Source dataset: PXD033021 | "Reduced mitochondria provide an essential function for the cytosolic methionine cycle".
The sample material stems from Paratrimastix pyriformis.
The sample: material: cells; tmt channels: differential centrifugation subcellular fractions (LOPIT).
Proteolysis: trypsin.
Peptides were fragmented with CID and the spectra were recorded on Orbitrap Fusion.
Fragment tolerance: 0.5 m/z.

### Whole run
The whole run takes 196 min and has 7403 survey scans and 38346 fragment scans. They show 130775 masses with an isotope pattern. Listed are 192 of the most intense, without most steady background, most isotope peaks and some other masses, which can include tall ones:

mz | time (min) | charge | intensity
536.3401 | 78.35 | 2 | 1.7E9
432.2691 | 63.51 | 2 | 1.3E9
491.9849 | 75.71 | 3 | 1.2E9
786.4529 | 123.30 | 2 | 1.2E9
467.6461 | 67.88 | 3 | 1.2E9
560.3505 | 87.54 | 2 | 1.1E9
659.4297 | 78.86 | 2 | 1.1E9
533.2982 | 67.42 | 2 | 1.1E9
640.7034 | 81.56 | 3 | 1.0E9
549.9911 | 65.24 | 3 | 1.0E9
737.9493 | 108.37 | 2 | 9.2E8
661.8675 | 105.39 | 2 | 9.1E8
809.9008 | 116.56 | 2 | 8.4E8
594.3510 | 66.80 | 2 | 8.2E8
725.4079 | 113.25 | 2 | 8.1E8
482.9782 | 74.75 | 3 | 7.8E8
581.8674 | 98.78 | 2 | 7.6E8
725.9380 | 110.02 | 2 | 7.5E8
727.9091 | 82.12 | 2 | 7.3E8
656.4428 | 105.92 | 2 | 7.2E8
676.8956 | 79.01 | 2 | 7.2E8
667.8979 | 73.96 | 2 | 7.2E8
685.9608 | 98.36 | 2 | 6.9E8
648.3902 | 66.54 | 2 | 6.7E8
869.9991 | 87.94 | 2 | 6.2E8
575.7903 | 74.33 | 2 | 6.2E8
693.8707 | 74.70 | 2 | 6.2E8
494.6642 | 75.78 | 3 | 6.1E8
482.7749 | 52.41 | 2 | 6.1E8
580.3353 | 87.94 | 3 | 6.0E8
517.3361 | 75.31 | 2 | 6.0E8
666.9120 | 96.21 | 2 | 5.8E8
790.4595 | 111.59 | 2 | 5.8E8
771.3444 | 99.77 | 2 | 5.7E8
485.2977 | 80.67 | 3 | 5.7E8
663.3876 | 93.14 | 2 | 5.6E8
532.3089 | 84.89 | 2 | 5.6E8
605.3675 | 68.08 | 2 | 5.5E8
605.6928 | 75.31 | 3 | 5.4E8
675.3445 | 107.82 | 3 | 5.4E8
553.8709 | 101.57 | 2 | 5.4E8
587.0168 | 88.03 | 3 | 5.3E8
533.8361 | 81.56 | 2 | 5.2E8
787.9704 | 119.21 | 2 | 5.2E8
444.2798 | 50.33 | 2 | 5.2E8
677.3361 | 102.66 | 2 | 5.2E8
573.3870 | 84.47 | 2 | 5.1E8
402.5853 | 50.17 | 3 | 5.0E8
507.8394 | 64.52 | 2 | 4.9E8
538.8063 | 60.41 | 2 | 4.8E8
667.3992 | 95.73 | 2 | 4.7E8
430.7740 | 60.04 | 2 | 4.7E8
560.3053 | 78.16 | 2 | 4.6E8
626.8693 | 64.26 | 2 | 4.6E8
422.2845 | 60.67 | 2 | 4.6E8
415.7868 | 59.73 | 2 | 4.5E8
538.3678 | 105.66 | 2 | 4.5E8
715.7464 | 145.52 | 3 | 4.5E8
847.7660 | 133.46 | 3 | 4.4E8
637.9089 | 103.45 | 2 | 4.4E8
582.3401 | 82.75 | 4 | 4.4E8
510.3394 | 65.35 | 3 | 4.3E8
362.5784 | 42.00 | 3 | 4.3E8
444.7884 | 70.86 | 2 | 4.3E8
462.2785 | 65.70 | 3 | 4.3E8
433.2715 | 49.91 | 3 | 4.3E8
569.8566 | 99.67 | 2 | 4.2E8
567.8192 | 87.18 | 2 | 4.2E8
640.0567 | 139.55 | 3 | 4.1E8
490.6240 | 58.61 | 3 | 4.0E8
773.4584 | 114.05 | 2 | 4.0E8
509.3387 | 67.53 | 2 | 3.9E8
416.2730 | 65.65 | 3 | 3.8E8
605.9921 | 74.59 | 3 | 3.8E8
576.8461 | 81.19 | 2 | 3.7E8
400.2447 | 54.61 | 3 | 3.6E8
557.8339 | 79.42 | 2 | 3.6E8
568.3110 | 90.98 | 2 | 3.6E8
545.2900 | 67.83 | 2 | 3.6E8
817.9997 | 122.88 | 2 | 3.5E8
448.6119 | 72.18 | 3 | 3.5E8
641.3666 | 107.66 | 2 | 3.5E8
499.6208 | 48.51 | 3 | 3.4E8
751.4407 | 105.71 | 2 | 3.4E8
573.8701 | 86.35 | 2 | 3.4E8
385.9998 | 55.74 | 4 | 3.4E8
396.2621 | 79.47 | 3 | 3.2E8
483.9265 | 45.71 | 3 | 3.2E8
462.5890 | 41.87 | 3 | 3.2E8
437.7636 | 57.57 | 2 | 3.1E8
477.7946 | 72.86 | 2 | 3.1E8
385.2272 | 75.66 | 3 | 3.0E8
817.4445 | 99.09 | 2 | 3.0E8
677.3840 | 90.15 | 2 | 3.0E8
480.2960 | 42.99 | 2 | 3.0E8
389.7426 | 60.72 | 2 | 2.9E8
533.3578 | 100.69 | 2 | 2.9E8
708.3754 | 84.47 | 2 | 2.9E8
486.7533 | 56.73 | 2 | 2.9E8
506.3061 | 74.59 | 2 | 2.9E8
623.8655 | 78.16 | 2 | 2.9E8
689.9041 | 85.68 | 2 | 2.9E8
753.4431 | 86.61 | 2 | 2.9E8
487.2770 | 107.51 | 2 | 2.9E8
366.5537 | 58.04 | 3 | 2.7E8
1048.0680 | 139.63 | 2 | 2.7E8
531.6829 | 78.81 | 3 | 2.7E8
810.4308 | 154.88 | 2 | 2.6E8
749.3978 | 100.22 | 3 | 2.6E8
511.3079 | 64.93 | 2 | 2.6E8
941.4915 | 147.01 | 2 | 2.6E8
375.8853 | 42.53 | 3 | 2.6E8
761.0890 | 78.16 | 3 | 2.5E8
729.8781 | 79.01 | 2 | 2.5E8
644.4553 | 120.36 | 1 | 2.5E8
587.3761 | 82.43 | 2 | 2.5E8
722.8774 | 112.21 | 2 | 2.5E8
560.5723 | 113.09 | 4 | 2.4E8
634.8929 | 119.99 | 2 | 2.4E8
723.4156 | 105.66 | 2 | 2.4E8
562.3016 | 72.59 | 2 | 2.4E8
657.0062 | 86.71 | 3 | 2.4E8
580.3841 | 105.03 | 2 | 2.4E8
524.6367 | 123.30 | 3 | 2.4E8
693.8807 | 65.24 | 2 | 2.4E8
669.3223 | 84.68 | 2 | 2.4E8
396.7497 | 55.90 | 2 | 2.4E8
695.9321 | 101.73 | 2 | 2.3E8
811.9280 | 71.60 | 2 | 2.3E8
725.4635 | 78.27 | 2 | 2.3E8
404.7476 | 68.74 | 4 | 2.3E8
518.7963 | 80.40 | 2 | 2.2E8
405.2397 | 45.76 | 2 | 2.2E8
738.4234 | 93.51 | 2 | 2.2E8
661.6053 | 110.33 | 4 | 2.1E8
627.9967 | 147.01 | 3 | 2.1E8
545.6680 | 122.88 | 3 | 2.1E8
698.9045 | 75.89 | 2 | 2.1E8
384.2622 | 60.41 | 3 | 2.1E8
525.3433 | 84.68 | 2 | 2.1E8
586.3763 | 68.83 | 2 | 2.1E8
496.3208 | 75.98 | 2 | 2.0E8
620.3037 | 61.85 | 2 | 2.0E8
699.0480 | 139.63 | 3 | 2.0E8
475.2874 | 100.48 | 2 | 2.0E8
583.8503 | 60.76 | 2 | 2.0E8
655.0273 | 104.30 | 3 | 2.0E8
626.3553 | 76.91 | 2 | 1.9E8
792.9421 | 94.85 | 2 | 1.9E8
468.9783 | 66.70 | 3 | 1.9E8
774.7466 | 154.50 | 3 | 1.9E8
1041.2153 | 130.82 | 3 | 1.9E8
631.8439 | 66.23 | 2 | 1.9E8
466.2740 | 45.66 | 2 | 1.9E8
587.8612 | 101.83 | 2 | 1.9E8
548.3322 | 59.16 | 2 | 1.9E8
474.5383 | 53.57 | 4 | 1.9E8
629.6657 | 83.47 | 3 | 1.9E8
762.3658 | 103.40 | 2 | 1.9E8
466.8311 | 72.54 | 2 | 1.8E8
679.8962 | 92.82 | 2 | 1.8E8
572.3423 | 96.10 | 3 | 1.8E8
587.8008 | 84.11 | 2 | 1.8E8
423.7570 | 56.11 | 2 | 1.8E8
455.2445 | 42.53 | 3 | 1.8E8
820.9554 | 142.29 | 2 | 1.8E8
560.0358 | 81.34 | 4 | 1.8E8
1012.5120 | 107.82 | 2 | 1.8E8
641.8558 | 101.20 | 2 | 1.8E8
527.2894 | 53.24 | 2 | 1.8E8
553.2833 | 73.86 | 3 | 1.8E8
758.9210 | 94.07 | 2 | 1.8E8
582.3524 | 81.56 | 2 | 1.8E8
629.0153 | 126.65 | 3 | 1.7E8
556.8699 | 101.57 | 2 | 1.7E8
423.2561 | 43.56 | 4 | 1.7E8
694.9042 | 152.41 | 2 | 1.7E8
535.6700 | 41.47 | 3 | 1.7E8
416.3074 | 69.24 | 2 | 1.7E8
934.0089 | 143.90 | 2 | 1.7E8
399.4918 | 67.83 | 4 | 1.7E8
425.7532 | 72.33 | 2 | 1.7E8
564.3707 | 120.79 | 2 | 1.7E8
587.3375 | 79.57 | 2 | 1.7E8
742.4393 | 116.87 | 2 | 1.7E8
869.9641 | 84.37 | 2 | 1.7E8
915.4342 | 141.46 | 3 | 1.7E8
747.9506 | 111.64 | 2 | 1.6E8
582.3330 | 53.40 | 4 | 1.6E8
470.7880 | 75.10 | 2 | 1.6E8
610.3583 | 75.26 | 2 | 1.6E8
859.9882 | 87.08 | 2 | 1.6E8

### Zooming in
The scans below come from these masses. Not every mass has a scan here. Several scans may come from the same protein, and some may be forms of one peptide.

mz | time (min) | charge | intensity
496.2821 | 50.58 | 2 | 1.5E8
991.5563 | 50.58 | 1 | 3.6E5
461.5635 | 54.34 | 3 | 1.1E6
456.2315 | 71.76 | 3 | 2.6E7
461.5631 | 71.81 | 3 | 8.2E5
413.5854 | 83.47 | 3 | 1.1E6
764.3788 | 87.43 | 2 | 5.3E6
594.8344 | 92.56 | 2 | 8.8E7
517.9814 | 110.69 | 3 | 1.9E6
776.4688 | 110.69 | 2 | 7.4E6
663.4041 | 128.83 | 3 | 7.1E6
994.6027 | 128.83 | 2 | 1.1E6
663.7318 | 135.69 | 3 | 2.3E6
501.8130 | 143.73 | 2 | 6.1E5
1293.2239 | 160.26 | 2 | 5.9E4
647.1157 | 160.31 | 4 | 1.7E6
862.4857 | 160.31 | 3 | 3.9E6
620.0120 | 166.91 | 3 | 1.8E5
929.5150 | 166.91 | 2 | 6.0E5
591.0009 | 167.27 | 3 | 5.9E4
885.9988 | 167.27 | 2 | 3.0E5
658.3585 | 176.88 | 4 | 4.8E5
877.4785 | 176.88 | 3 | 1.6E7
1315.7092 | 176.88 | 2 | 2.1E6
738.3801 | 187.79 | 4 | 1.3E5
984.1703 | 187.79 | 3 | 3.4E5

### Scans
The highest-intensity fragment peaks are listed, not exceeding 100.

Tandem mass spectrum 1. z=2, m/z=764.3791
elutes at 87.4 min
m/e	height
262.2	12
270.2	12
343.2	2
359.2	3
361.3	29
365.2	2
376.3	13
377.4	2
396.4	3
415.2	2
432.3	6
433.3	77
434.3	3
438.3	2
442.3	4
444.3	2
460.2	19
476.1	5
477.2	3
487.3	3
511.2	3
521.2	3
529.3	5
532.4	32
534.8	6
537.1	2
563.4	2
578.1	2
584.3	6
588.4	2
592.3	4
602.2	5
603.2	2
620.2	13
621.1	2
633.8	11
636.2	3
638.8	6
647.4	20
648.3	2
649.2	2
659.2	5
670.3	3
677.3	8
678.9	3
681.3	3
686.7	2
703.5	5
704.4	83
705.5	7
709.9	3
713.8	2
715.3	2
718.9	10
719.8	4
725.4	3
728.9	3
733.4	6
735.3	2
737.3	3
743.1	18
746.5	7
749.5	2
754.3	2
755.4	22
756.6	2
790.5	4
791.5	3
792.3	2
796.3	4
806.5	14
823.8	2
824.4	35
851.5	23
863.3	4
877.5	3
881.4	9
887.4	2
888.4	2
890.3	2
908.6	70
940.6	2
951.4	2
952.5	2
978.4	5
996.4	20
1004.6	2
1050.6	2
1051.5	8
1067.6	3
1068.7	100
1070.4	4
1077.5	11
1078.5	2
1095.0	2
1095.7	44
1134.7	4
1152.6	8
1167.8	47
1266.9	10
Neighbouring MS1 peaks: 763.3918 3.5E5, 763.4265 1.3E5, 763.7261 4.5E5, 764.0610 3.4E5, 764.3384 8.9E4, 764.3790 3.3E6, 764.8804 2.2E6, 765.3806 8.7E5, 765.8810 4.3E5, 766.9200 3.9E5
Fragment annotation:
y1 376.3
y2 433.3
y3 532.4
y4 647.4
y5 704.4
y6 851.5
y7 908.6
y8 1068.7
y9 1167.8
y10 1266.9
y10++ 633.8
b2 262.2
b3 361.3
b4 460.2
b5 620.2
b6 677.3
b7 824.4
b8 881.4
b9 996.4
b10 1095.7
b11 1152.6
y1-NH3 359.2
y8-H2O 1050.6
y8-NH3 1051.5
b3-H2O 343.2
b4-H2O 442.3
b5-H2O 602.2
b6-H2O 659.2
b7-H2O 806.5
b8-H2O 863.3
b9-H2O 978.4
b10-H2O 1077.5
b11-H2O 1134.7
a4 432.3
a5 592.3
a10 1067.6
precursor-H2O++ 755.4
y1 13C 377.4
y2 13C 434.3
b5-H2O 13C 603.2
b5 13C 621.1
y4 13C 648.3
y5 13C 705.5
b10-H2O 13C 1078.5
Proposed sequence: TC[Carbamidomethyl]VVC[Carbamidomethyl]GFGDVGK[TMT6plex] (0.99)

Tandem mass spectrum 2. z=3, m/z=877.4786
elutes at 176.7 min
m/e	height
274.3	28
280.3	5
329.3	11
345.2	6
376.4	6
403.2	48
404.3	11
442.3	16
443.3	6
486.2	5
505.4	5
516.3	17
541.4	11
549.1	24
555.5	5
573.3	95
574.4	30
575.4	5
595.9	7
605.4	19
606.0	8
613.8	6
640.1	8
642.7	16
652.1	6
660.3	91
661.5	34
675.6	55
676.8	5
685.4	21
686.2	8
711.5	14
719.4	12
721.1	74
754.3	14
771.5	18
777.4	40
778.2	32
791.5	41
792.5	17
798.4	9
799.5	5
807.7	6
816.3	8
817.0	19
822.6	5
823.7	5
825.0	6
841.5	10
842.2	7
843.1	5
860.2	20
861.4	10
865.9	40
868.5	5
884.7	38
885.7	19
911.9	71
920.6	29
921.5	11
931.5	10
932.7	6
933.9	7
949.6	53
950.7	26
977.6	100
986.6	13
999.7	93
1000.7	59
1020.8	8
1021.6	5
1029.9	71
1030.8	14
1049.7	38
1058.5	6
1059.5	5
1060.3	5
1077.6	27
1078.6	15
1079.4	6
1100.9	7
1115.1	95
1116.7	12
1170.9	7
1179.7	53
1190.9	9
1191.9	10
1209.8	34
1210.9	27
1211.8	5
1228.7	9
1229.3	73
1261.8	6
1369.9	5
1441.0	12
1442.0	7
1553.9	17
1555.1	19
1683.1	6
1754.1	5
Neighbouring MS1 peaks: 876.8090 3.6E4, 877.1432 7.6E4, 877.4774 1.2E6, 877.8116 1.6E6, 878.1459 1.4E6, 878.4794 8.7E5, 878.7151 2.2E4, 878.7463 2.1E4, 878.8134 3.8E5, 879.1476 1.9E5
Fragment annotation:
y2 274.3
y3 403.2
y4 516.3
y5 573.3
y6 660.3
y7 791.5
y9 949.6
y10 1077.6
y11++ 595.9
y12 1261.8
y13++ 711.5
b1 329.3
b2 442.3
b3 541.4
b5 771.5
b6 884.7
b7 999.7
b9 1209.8
b9++ 605.4
b10 1369.9
b10++ 685.4
b11++ 721.1
b12 1553.9
b12++ 777.4
b13++ 841.5
b15++ 920.6
b17++ 1029.9
b21++ 1228.7
y9-H2O 931.5
b9-H2O 1191.9
y3 13C 404.3
b2 13C 443.3
y5 13C 574.4
y6 13C 661.5
y7 13C 792.5
b6 13C 885.7
y9-H2O 13C 932.7
y9 13C 950.7
b7 13C 1000.7
y10 13C 1078.6
b9 13C 1210.9
Proposed sequence: [TMT6plex]-VIVTEIDPIC[Carbamidomethyl]ALQASMSGLEVR (0.99)

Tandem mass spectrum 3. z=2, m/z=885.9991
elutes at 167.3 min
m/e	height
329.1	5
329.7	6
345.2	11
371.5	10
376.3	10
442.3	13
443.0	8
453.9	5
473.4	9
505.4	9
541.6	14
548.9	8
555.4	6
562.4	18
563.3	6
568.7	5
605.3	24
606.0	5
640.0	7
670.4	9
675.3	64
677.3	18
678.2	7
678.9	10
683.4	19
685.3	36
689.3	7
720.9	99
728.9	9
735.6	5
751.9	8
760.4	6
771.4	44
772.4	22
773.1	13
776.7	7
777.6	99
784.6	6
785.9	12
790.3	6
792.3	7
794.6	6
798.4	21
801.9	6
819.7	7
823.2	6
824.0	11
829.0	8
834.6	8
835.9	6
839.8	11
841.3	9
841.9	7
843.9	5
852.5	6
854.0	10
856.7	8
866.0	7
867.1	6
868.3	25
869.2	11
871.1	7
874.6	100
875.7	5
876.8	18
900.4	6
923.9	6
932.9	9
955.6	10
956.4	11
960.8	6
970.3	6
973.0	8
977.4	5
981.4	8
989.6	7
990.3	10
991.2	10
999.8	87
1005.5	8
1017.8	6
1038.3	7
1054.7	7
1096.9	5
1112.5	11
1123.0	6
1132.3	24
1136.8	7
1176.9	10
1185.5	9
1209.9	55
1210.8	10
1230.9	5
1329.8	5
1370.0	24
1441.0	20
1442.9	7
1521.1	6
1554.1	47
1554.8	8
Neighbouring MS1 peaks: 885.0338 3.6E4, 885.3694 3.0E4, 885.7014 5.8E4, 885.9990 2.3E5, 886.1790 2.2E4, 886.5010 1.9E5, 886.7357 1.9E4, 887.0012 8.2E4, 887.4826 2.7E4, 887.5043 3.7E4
Compared with scan 2, the neutral mass is about 859.43 Da lighter. Shared peaks include scan 2's b2, b3, b5, b7, b9, b10 and b12.
Fragment annotation:
y5 562.4
y6 675.3
y11 1230.9
y12 1329.8
y13 1442.9
b2 442.3
b3 541.6
b5 771.4
b7 999.8
b8 1096.9
b9 1209.9
b10 1370.0
b11 1441.0
b12 1554.1
a6 856.7
y5 13C 563.3
b5 13C 772.4
b9 13C 1210.8
Proposed sequence: [TMT6plex]-VIVTEIDPIC[Carbamidomethyl]ALQA (0.99)

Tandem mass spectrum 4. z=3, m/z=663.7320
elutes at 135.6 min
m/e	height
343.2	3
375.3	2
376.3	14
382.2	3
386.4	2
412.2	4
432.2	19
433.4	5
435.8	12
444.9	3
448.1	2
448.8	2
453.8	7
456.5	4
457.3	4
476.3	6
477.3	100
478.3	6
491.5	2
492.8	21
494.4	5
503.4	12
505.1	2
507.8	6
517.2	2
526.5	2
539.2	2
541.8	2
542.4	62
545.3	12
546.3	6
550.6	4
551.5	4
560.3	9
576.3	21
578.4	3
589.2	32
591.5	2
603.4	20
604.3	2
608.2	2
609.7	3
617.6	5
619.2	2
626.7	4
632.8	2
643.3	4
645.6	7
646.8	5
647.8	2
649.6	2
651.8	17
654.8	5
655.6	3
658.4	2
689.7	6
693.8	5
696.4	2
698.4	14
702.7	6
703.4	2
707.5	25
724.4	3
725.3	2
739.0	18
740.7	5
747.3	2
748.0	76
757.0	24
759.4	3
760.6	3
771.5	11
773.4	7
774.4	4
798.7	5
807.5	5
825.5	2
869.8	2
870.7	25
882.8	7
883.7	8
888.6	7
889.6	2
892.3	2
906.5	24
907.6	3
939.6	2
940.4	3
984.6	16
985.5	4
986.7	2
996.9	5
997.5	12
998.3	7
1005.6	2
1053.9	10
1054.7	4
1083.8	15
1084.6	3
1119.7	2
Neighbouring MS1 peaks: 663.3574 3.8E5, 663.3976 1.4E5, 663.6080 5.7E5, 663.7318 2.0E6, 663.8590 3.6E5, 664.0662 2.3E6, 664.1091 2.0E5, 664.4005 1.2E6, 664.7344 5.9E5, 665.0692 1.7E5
Fragment annotation:
y1 376.3
y2 477.3
y3 576.3
y6 906.5
y7 1005.6
y7++ 503.4
y8 1119.7
y8++ 560.3
b1 343.2
b3 603.4
b5 771.5
b6++ 435.8
b7 984.6
b7++ 492.8
b8 1083.8
b8++ 542.4
b11++ 707.5
b12++ 757.0
b11-H2O++ 698.4
b12-H2O++ 748.0
y2 13C 478.3
b3 13C 604.3
y6 13C 907.6
b7 13C 985.5
b8 13C 1084.6
Proposed sequence: [TMT6plex]-LLFPAVNVN[Deamidated]QSVTK[TMT6plex] (0.80); alternatively [TMT6plex]-LLFPAVNVNQ[Deamidated]SVTK[TMT6plex] (0.20)

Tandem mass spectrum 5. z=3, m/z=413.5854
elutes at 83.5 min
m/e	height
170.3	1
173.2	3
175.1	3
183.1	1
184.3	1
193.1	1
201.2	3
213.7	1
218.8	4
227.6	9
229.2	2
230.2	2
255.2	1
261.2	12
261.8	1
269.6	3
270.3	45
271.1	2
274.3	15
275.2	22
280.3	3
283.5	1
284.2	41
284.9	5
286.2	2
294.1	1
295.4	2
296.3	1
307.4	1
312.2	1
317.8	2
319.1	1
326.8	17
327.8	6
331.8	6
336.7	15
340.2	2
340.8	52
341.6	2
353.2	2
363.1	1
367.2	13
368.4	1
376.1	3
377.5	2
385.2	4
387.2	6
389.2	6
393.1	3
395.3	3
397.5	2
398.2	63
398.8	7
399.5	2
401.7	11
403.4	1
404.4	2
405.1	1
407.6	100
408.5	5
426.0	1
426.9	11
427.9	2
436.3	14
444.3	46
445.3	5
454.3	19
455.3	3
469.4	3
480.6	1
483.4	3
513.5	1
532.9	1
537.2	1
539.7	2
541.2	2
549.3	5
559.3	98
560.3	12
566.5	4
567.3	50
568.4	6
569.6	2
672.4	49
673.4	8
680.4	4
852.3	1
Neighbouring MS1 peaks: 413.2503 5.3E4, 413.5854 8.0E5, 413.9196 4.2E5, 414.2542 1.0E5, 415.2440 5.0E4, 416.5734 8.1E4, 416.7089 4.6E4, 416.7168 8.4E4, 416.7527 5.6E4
Fragment annotation:
y1 175.1
y2 274.3
y3 387.2
y4 444.3
y5 559.3
y5++ 280.3
y6 672.4
y6++ 336.7
b1 367.2
b2 454.3
b2++ 227.6
b3 567.3
b3++ 284.2
b4 680.4
b4++ 340.8
b5++ 398.2
b6++ 426.9
b7++ 483.4
b2-H2O 436.3
b3-H2O 549.3
b3-H2O++ 275.2
b5-H2O++ 389.2
precursor-H2O+++ 407.6
b1 13C 368.4
y4 13C 445.3
b2 13C 455.3
y5 13C 560.3
b3 13C 568.4
y6 13C 673.4
Proposed sequence: [TMT6plex]-HSLLDGIVR (0.99)

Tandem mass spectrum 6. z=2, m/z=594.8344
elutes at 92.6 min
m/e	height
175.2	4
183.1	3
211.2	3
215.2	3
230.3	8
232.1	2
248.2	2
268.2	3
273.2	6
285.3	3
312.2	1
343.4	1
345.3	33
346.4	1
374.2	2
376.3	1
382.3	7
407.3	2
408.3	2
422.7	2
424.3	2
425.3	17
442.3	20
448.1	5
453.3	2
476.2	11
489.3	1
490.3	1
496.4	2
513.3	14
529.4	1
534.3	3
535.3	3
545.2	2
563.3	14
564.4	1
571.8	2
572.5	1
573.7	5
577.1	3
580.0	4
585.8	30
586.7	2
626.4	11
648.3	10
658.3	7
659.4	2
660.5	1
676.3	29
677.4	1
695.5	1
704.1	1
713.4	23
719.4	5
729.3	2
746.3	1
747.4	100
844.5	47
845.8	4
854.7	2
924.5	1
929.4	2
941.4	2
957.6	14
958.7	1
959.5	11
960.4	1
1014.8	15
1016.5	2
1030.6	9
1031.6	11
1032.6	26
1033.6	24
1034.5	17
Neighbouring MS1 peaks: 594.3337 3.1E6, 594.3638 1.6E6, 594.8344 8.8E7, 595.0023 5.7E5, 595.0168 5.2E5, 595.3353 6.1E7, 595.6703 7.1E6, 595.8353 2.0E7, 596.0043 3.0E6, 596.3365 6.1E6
Fragment annotation:
y1 175.2
y3 345.3
y4 442.3
y5 513.3
y6 626.4
y7 713.4
y8 844.5
y8++ 422.7
b2 476.2
b3 563.3
b4 676.3
b5 747.4
b7 957.6
y2-NH3 215.2
y4-NH3 425.3
b4-H2O 658.3
a2 448.1
a5 719.4
precursor-H2O++ 585.8
b3 13C 564.4
b4-H2O 13C 659.4
b4 13C 677.4
b7 13C 958.7
Proposed sequence: [TMT6plex]-DMSLAPLGR (0.99)

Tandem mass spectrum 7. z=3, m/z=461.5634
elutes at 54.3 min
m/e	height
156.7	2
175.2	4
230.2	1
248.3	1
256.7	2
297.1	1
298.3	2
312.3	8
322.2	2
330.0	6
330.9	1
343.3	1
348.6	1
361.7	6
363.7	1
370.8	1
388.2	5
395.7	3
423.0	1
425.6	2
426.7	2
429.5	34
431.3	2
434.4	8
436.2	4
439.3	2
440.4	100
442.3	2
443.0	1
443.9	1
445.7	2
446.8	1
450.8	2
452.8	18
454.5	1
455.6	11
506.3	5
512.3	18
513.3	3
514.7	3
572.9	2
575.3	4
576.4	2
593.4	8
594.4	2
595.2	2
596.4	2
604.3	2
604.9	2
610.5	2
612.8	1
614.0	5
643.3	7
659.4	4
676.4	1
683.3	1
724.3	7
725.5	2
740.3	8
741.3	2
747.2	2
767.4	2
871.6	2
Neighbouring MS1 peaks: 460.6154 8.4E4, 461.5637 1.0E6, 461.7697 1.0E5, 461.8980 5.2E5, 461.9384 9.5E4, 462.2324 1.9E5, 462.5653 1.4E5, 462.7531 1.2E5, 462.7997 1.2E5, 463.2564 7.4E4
Fragment annotation:
y1 175.2
y2 312.3
y4 512.3
y5 643.3
y5++ 322.2
y6++ 395.7
b2 506.3
b3 593.4
b4 740.3
b5 871.6
b5++ 436.2
b3-H2O 575.3
b4-H2O++ 361.7
precursor-H2O+++ 455.6
y4 13C 513.3
b3-H2O 13C 576.4
b3 13C 594.4
b4 13C 741.3
Proposed sequence: [TMT6plex]-LYSM[Oxidation]MAEHR (0.85); alternatively [TMT6plex]-LYSMM[Oxidation]AEHR (0.15)

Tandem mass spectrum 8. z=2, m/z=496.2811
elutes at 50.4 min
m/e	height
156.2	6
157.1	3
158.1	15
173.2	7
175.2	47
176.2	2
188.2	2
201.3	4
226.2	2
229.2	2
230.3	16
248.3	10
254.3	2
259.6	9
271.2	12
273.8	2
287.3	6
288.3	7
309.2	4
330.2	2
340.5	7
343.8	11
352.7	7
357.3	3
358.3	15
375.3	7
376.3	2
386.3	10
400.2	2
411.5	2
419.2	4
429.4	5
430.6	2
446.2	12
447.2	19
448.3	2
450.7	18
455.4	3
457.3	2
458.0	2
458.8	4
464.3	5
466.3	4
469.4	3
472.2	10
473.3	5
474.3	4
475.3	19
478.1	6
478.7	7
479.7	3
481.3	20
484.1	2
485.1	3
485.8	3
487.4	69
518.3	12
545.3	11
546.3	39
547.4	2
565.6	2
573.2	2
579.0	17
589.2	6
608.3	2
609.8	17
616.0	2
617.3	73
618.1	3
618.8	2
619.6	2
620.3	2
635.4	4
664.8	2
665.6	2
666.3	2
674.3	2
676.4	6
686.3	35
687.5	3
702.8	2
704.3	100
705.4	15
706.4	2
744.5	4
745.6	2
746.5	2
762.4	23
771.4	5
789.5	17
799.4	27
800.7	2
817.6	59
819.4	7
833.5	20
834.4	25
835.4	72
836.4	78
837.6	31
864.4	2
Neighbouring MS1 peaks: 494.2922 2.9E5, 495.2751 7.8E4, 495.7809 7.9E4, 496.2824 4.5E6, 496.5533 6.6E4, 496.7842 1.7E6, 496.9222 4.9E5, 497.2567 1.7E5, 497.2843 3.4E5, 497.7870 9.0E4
Fragment annotation:
y1 175.2
y2 288.3
y3 375.3
y4 446.2
y5 545.3
b1 287.3
b2 447.2
b3 546.3
b4 617.3
b5 704.3
b6 817.6
y1-NH3 158.1
y2-NH3 271.2
y3-H2O 357.3
y3-NH3 358.3
b5-H2O 686.3
b6-H2O 799.4
a2 419.2
a3 518.3
a6 789.5
precursor-H2O++ 487.4
y3 13C 376.3
b2 13C 448.3
b3 13C 547.4
b4 13C 618.1
Proposed sequence: [TMT6plex]-GC[Carbamidomethyl]VASLR (0.99)

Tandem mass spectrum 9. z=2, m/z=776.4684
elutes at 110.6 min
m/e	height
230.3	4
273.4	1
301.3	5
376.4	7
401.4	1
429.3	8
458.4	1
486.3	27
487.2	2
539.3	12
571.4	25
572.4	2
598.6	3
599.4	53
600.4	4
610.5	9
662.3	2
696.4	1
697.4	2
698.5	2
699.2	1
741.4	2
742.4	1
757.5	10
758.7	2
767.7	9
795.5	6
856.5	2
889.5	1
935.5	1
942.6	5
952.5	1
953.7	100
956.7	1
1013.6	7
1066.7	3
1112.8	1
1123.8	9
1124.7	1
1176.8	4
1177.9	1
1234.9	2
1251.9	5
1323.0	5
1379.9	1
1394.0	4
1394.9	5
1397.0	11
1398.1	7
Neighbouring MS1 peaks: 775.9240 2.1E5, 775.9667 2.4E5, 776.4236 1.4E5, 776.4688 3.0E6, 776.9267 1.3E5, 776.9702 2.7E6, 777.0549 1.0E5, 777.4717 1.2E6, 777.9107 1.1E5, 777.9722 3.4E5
Fragment annotation:
y1 376.4
y2 539.3
y3 610.5
y4 757.5
y5 856.5
y6 953.7
y7 1066.7
y8 1123.8
y9 1251.9
b1 301.3
b2 429.3
b3 486.3
b4 599.4
b6 795.5
b7 942.6
b8 1013.6
b9 1176.8
y9-NH3 1234.9
a3 458.4
a4 571.4
precursor-H2O++ 767.7
b3 13C 487.2
b4 13C 600.4
y4 13C 758.7
y8 13C 1124.7
b9 13C 1177.9
Proposed sequence: [TMT6plex]-AQGIPVFAYK[TMT6plex] (0.99)

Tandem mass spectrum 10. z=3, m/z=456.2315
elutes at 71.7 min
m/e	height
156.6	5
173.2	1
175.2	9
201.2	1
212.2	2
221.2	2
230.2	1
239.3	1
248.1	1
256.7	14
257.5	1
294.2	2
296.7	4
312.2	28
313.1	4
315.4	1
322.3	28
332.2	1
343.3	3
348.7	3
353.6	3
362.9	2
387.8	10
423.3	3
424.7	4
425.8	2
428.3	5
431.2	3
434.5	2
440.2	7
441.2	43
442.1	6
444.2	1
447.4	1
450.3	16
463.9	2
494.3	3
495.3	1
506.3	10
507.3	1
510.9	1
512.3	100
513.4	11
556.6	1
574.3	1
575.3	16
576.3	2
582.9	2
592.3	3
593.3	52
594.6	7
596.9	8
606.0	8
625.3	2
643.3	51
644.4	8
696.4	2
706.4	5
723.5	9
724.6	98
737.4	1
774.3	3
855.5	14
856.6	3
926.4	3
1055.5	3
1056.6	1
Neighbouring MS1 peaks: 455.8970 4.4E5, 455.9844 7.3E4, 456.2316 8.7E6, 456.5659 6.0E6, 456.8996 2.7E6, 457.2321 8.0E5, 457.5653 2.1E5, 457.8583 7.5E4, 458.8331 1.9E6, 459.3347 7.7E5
Relative to scan 7, the neutral mass is about 16.00 Da lighter. The peaks in common include that scan's b2, b3, y1, y2, y4, y5 and y5++. Shifted by that mass, divided by the ion's charge: that scan's b4 to 724.6, b5 to 855.5, b5++ to 428.3, y6++ to 387.8.
Fragment annotation:
y1 175.2
y2 312.2
y2++ 156.6
y3 441.2
y4 512.3
y4++ 256.7
y5 643.3
y5++ 322.3
y6 774.3
y6++ 387.8
y7++ 431.2
b1 343.3
b2 506.3
b3 593.3
b4 724.6
b4++ 362.9
b5 855.5
b5++ 428.3
b6 926.4
b7 1055.5
b8++ 596.9
y3-H2O 423.3
y4-H2O 494.3
b3-H2O 575.3
b4-H2O 706.4
precursor-H2O+++ 450.3
y3 13C 442.1
b2 13C 507.3
y4 13C 513.4
b3-H2O 13C 576.3
y5 13C 644.4
b5 13C 856.6
b7 13C 1056.6
Proposed sequence: [TMT6plex]-LYSMMAEHR (0.99)

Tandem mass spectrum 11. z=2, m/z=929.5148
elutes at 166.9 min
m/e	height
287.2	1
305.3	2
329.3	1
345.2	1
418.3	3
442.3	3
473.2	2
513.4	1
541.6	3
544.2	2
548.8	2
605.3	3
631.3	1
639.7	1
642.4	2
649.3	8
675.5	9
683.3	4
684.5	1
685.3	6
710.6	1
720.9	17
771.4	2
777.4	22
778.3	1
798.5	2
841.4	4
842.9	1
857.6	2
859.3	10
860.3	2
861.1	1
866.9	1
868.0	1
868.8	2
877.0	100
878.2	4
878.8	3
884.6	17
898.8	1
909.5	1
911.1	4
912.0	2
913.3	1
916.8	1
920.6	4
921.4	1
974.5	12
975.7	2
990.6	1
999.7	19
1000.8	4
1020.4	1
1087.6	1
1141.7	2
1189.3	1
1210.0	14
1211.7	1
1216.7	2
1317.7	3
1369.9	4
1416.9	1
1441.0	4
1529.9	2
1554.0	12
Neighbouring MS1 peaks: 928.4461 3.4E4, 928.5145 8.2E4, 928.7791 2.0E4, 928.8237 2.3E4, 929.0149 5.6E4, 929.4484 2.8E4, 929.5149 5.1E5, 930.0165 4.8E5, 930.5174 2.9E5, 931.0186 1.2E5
Against scan 3, the neutral mass is about 87.03 Da heavier. The peaks in common include scan 3's b2, b3, b7, b9, b10, b11 and b12. Shifted by that mass: scan 3's y5 to 649.3 (y6 here), y11 to 1317.7 (y12 here).
Fragment annotation:
y3 305.3
y4 418.3
y6 649.3
y8 859.3
y9 974.5
y12 1317.7
b2 442.3
b3 541.6
b6 884.6
b7 999.7
b9 1210.0
b10 1369.9
b11 1441.0
b12 1554.0
y8-H2O 841.4
precursor-H2O++ 920.6
y8 13C 860.3
y9 13C 975.7
b7 13C 1000.8
Proposed sequence: [TMT6plex]-VIVTEIDPIC[Carbamidomethyl]ALQAS (0.99)

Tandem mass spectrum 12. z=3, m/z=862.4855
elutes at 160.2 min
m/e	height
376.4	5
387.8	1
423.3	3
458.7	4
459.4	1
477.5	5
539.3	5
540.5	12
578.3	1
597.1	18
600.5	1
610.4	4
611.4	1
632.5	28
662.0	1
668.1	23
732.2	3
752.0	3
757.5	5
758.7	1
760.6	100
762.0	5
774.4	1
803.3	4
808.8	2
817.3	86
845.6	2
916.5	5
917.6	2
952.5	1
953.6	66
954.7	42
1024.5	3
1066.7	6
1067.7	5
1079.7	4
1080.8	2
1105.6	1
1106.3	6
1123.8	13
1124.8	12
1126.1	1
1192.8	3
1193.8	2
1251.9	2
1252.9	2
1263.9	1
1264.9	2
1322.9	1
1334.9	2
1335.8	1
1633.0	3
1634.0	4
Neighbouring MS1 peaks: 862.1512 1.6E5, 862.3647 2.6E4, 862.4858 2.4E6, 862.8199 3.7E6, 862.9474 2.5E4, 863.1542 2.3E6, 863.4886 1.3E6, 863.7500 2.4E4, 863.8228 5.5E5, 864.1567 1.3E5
Compared with scan 9, this peptide measures about 1033.51 Da heavier. The peaks in common include that scan's y1, y2, y3, y4, y6, y7 and y8. Shifted by that mass: that scan's b1 to 1334.9 (b12 here), b4 to 1633.0 (b15 here).
Fragment annotation:
y1 376.4
y2 539.3
y3 610.4
y4 757.5
y6 953.6
y6++ 477.5
y7 1066.7
y8 1123.8
y10 1322.9
b7++ 423.3
b8 916.5
b9 1079.7
b9++ 540.5
b10 1192.8
b10++ 597.1
b12 1334.9
b12++ 668.1
b13++ 732.2
b14++ 760.6
b15 1633.0
b15++ 817.3
b11++ or b4 632.5
y3 13C 611.4
y4 13C 758.7
b8 13C 917.6
y6 13C 954.7
b9 13C 1080.8
b10 13C 1193.8
b12 13C 1335.8
Proposed sequence: [TMT6plex]-STVDAAAAYIAAQGIPVFAYK[TMT6plex] (0.99)

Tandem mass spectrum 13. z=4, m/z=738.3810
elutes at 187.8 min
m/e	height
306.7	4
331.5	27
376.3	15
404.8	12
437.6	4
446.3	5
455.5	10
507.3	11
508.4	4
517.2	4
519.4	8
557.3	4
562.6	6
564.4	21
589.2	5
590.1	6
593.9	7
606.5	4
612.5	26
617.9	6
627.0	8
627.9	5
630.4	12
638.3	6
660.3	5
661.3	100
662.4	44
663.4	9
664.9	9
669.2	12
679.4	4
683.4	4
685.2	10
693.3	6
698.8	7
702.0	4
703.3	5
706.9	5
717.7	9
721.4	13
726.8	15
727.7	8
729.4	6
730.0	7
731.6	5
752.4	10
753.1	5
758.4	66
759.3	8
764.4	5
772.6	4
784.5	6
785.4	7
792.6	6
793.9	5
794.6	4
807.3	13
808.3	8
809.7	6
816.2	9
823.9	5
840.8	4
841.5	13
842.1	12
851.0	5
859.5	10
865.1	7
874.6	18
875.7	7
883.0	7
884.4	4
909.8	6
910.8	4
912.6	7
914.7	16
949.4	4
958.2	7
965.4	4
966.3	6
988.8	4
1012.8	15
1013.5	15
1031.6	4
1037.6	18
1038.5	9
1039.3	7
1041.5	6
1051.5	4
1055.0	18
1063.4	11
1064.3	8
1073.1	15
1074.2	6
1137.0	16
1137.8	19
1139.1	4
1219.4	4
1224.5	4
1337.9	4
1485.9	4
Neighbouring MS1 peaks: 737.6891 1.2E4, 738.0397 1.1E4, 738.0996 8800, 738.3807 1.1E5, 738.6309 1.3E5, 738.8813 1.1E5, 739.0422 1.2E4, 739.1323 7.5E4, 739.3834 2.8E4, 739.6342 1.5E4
Fragment annotation:
y1 376.3
y2 507.3
y3 564.4
y4 661.3
y4++ 331.5
y5++ 404.8
y6++ 455.5
y10++ 683.4
b4 630.4
b6 874.6
b7 1037.6
b7++ 519.4
b13++ 914.7
b15-H2O++ 1012.8
b16-H2O++ 1063.4
b8++ or b4-H2O 612.5
y2 13C 508.4
y4 13C 662.4
b6 13C 875.7
b7 13C 1038.5
Proposed sequence: [TMT6plex]-GETLEDYWNFTLETITFPGMK[TMT6plex] (0.99)

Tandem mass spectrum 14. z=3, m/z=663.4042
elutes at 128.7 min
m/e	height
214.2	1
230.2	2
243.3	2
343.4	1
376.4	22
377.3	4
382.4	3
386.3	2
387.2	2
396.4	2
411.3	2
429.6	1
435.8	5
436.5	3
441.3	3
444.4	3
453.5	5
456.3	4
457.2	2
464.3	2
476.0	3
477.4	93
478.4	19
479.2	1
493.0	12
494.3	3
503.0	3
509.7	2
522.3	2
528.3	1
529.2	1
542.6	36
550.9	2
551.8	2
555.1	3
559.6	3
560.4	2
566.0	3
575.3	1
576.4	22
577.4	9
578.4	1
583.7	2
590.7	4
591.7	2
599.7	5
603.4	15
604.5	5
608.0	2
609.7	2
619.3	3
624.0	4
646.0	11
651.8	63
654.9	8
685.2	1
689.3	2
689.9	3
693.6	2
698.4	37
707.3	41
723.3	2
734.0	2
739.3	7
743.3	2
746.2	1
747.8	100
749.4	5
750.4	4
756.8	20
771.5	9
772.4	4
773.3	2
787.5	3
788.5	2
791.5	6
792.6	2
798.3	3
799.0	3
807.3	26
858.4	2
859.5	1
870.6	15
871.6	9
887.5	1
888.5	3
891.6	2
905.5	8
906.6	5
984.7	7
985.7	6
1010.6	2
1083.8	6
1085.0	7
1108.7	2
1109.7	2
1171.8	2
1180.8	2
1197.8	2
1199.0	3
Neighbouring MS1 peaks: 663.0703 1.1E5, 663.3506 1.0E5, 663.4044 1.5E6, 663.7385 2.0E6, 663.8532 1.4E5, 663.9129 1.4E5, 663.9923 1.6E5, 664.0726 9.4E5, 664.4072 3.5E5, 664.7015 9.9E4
Fragment annotation:
y1 376.4
y2 477.4
y3 576.4
y5 791.5
y6 905.5
y7++ 503.0
b2 456.3
b3 603.4
b5 771.5
b6 870.6
b7 984.7
b7++ 493.0
b8 1083.8
b8++ 542.6
b11++ 707.3
b12++ 756.8
b13++ 807.3
y6-NH3 888.5
b12-H2O++ 747.8
b11-H2O++ or b11-NH3++ 698.4
y1 13C 377.3
y2 13C 478.4
y3 13C 577.4
b3 13C 604.5
b5 13C 772.4
y5 13C 792.6
b6 13C 871.6
y6 13C 906.6
b7 13C 985.7
Proposed sequence: [TMT6plex]-LLFPAVNVNQSVTK[TMT6plex] (0.99)

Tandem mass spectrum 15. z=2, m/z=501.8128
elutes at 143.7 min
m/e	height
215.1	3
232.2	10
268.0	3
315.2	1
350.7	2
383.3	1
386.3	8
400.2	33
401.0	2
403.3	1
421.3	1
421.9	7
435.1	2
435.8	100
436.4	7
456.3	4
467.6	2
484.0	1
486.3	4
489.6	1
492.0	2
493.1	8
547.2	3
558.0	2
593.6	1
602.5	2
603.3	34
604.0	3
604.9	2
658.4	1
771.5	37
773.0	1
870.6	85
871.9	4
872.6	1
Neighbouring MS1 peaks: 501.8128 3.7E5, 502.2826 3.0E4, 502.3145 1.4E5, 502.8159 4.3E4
Relative to scan 14, the neutral mass is about 985.58 Da lighter. The peaks in common include scan 14's b2, b3, b5 and b6.
Fragment annotation:
y2 232.2
y4 400.2
y5 547.2
b2 456.3
b3 603.3
b5 771.5
b6 870.6
y2-NH3 215.1
precursor-H2O++ 493.1
Proposed sequence: [TMT6plex]-LLFPAVN (0.98)

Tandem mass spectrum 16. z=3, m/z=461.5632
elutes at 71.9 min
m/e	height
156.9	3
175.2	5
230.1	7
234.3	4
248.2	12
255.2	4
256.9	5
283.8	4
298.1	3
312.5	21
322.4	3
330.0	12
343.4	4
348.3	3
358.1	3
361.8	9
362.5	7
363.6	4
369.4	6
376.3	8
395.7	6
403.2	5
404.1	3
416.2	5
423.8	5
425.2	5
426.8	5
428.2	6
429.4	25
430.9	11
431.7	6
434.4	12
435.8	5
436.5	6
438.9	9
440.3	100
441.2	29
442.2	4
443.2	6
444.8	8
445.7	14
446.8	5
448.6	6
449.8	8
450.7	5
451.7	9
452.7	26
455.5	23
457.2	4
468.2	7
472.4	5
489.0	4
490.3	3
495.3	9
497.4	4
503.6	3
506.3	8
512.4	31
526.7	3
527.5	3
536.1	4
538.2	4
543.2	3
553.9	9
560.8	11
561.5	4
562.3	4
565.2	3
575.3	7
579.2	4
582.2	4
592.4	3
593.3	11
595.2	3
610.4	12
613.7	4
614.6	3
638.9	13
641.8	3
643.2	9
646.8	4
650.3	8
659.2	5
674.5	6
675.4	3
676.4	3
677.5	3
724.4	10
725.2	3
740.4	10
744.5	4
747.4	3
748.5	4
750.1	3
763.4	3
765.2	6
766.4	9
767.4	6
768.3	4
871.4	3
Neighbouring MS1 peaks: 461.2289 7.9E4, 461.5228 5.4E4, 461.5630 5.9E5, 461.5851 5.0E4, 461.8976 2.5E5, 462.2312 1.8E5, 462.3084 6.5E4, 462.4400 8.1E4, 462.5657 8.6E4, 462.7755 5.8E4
The same precursor as scan 7, but 18 min later. A modification may sit on another residue here, which would move the fragments between the two sites. The peaks in common include that scan's b2, b3, b5, y1 and y4.
Fragment annotation:
y1 175.2
y4 512.4
y5++ 330.0
b1 343.4
b2 506.3
b3 593.3
b4 724.4
b5 871.4
y4-NH3 495.3
b4 13C 725.2
Proposed sequence: [TMT6plex]-LYSMM[Oxidation]AEHR (0.70); alternatively [TMT6plex]-LYSM[Oxidation]MAEHR (0.30)

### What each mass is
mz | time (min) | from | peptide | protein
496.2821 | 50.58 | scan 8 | [TMT6plex]-GC[Carbamidomethyl]VASLR | Adenosylhomocysteinase (A0ABQ8UEP3)
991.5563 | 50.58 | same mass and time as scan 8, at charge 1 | [TMT6plex]-GC[Carbamidomethyl]VASLR | Adenosylhomocysteinase (A0ABQ8UEP3)
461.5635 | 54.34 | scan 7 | [TMT6plex]-LYSM[Oxidation]MAEHR (site uncertain) | Adenosylhomocysteinase (A0ABQ8UEP3)
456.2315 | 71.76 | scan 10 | [TMT6plex]-LYSMMAEHR | Adenosylhomocysteinase (A0ABQ8UEP3)
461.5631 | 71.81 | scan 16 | [TMT6plex]-LYSMM[Oxidation]AEHR (site uncertain) | Adenosylhomocysteinase (A0ABQ8UEP3)
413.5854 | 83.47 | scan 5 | [TMT6plex]-HSLLDGIVR | Adenosylhomocysteinase (A0ABQ8UEP3)
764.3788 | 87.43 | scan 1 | TC[Carbamidomethyl]VVC[Carbamidomethyl]GFGDVGK[TMT6plex] | Adenosylhomocysteinase (A0ABQ8UEP3)
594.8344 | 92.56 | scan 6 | [TMT6plex]-DMSLAPLGR | Adenosylhomocysteinase (A0ABQ8UEP3)
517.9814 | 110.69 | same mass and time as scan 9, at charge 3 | [TMT6plex]-AQGIPVFAYK[TMT6plex] | Adenosylhomocysteinase (A0ABQ8UEP3)
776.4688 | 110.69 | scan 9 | [TMT6plex]-AQGIPVFAYK[TMT6plex] | Adenosylhomocysteinase (A0ABQ8UEP3)
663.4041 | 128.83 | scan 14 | [TMT6plex]-LLFPAVNVNQSVTK[TMT6plex] | Adenosylhomocysteinase (A0ABQ8UEP3)
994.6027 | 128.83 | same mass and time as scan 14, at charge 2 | [TMT6plex]-LLFPAVNVNQSVTK[TMT6plex] | Adenosylhomocysteinase (A0ABQ8UEP3)
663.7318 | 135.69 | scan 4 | [TMT6plex]-LLFPAVNVN[Deamidated]QSVTK[TMT6plex] (site uncertain) | Adenosylhomocysteinase (A0ABQ8UEP3)
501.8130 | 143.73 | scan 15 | [TMT6plex]-LLFPAVN | Adenosylhomocysteinase (A0ABQ8UEP3)
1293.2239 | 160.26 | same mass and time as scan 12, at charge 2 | [TMT6plex]-STVDAAAAYIAAQGIPVFAYK[TMT6plex] | Adenosylhomocysteinase (A0ABQ8UEP3)
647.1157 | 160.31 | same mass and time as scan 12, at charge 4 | [TMT6plex]-STVDAAAAYIAAQGIPVFAYK[TMT6plex] | Adenosylhomocysteinase (A0ABQ8UEP3)
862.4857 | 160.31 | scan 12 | [TMT6plex]-STVDAAAAYIAAQGIPVFAYK[TMT6plex] | Adenosylhomocysteinase (A0ABQ8UEP3)
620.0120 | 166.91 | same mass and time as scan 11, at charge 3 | [TMT6plex]-VIVTEIDPIC[Carbamidomethyl]ALQAS | Adenosylhomocysteinase (A0ABQ8UEP3)
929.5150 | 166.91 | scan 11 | [TMT6plex]-VIVTEIDPIC[Carbamidomethyl]ALQAS | Adenosylhomocysteinase (A0ABQ8UEP3)
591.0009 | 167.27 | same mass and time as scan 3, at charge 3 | [TMT6plex]-VIVTEIDPIC[Carbamidomethyl]ALQA | Adenosylhomocysteinase (A0ABQ8UEP3)
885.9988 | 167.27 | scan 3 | [TMT6plex]-VIVTEIDPIC[Carbamidomethyl]ALQA | Adenosylhomocysteinase (A0ABQ8UEP3)
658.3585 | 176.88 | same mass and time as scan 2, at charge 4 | [TMT6plex]-VIVTEIDPIC[Carbamidomethyl]ALQASMSGLEVR | Adenosylhomocysteinase (A0ABQ8UEP3)
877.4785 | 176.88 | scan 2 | [TMT6plex]-VIVTEIDPIC[Carbamidomethyl]ALQASMSGLEVR | Adenosylhomocysteinase (A0ABQ8UEP3)
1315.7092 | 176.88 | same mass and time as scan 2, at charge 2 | [TMT6plex]-VIVTEIDPIC[Carbamidomethyl]ALQASMSGLEVR | Adenosylhomocysteinase (A0ABQ8UEP3)
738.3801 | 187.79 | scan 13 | [TMT6plex]-GETLEDYWNFTLETITFPGMK[TMT6plex] | Adenosylhomocysteinase (A0ABQ8UEP3)
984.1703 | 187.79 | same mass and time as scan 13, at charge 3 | [TMT6plex]-GETLEDYWNFTLETITFPGMK[TMT6plex] | Adenosylhomocysteinase (A0ABQ8UEP3)

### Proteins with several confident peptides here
- Scans 1, 2, 3, 4, 5, 6, 7, 8, 9, 10, 11, 12, 13, 14, 15 and 16: 13 peptides of Adenosylhomocysteinase (PAPYR_7721, A0ABQ8UEP3). These scans cover residues 9-17, 81-122, 198-220, 231-239, 249-267 and 273-294 of its 466 residues.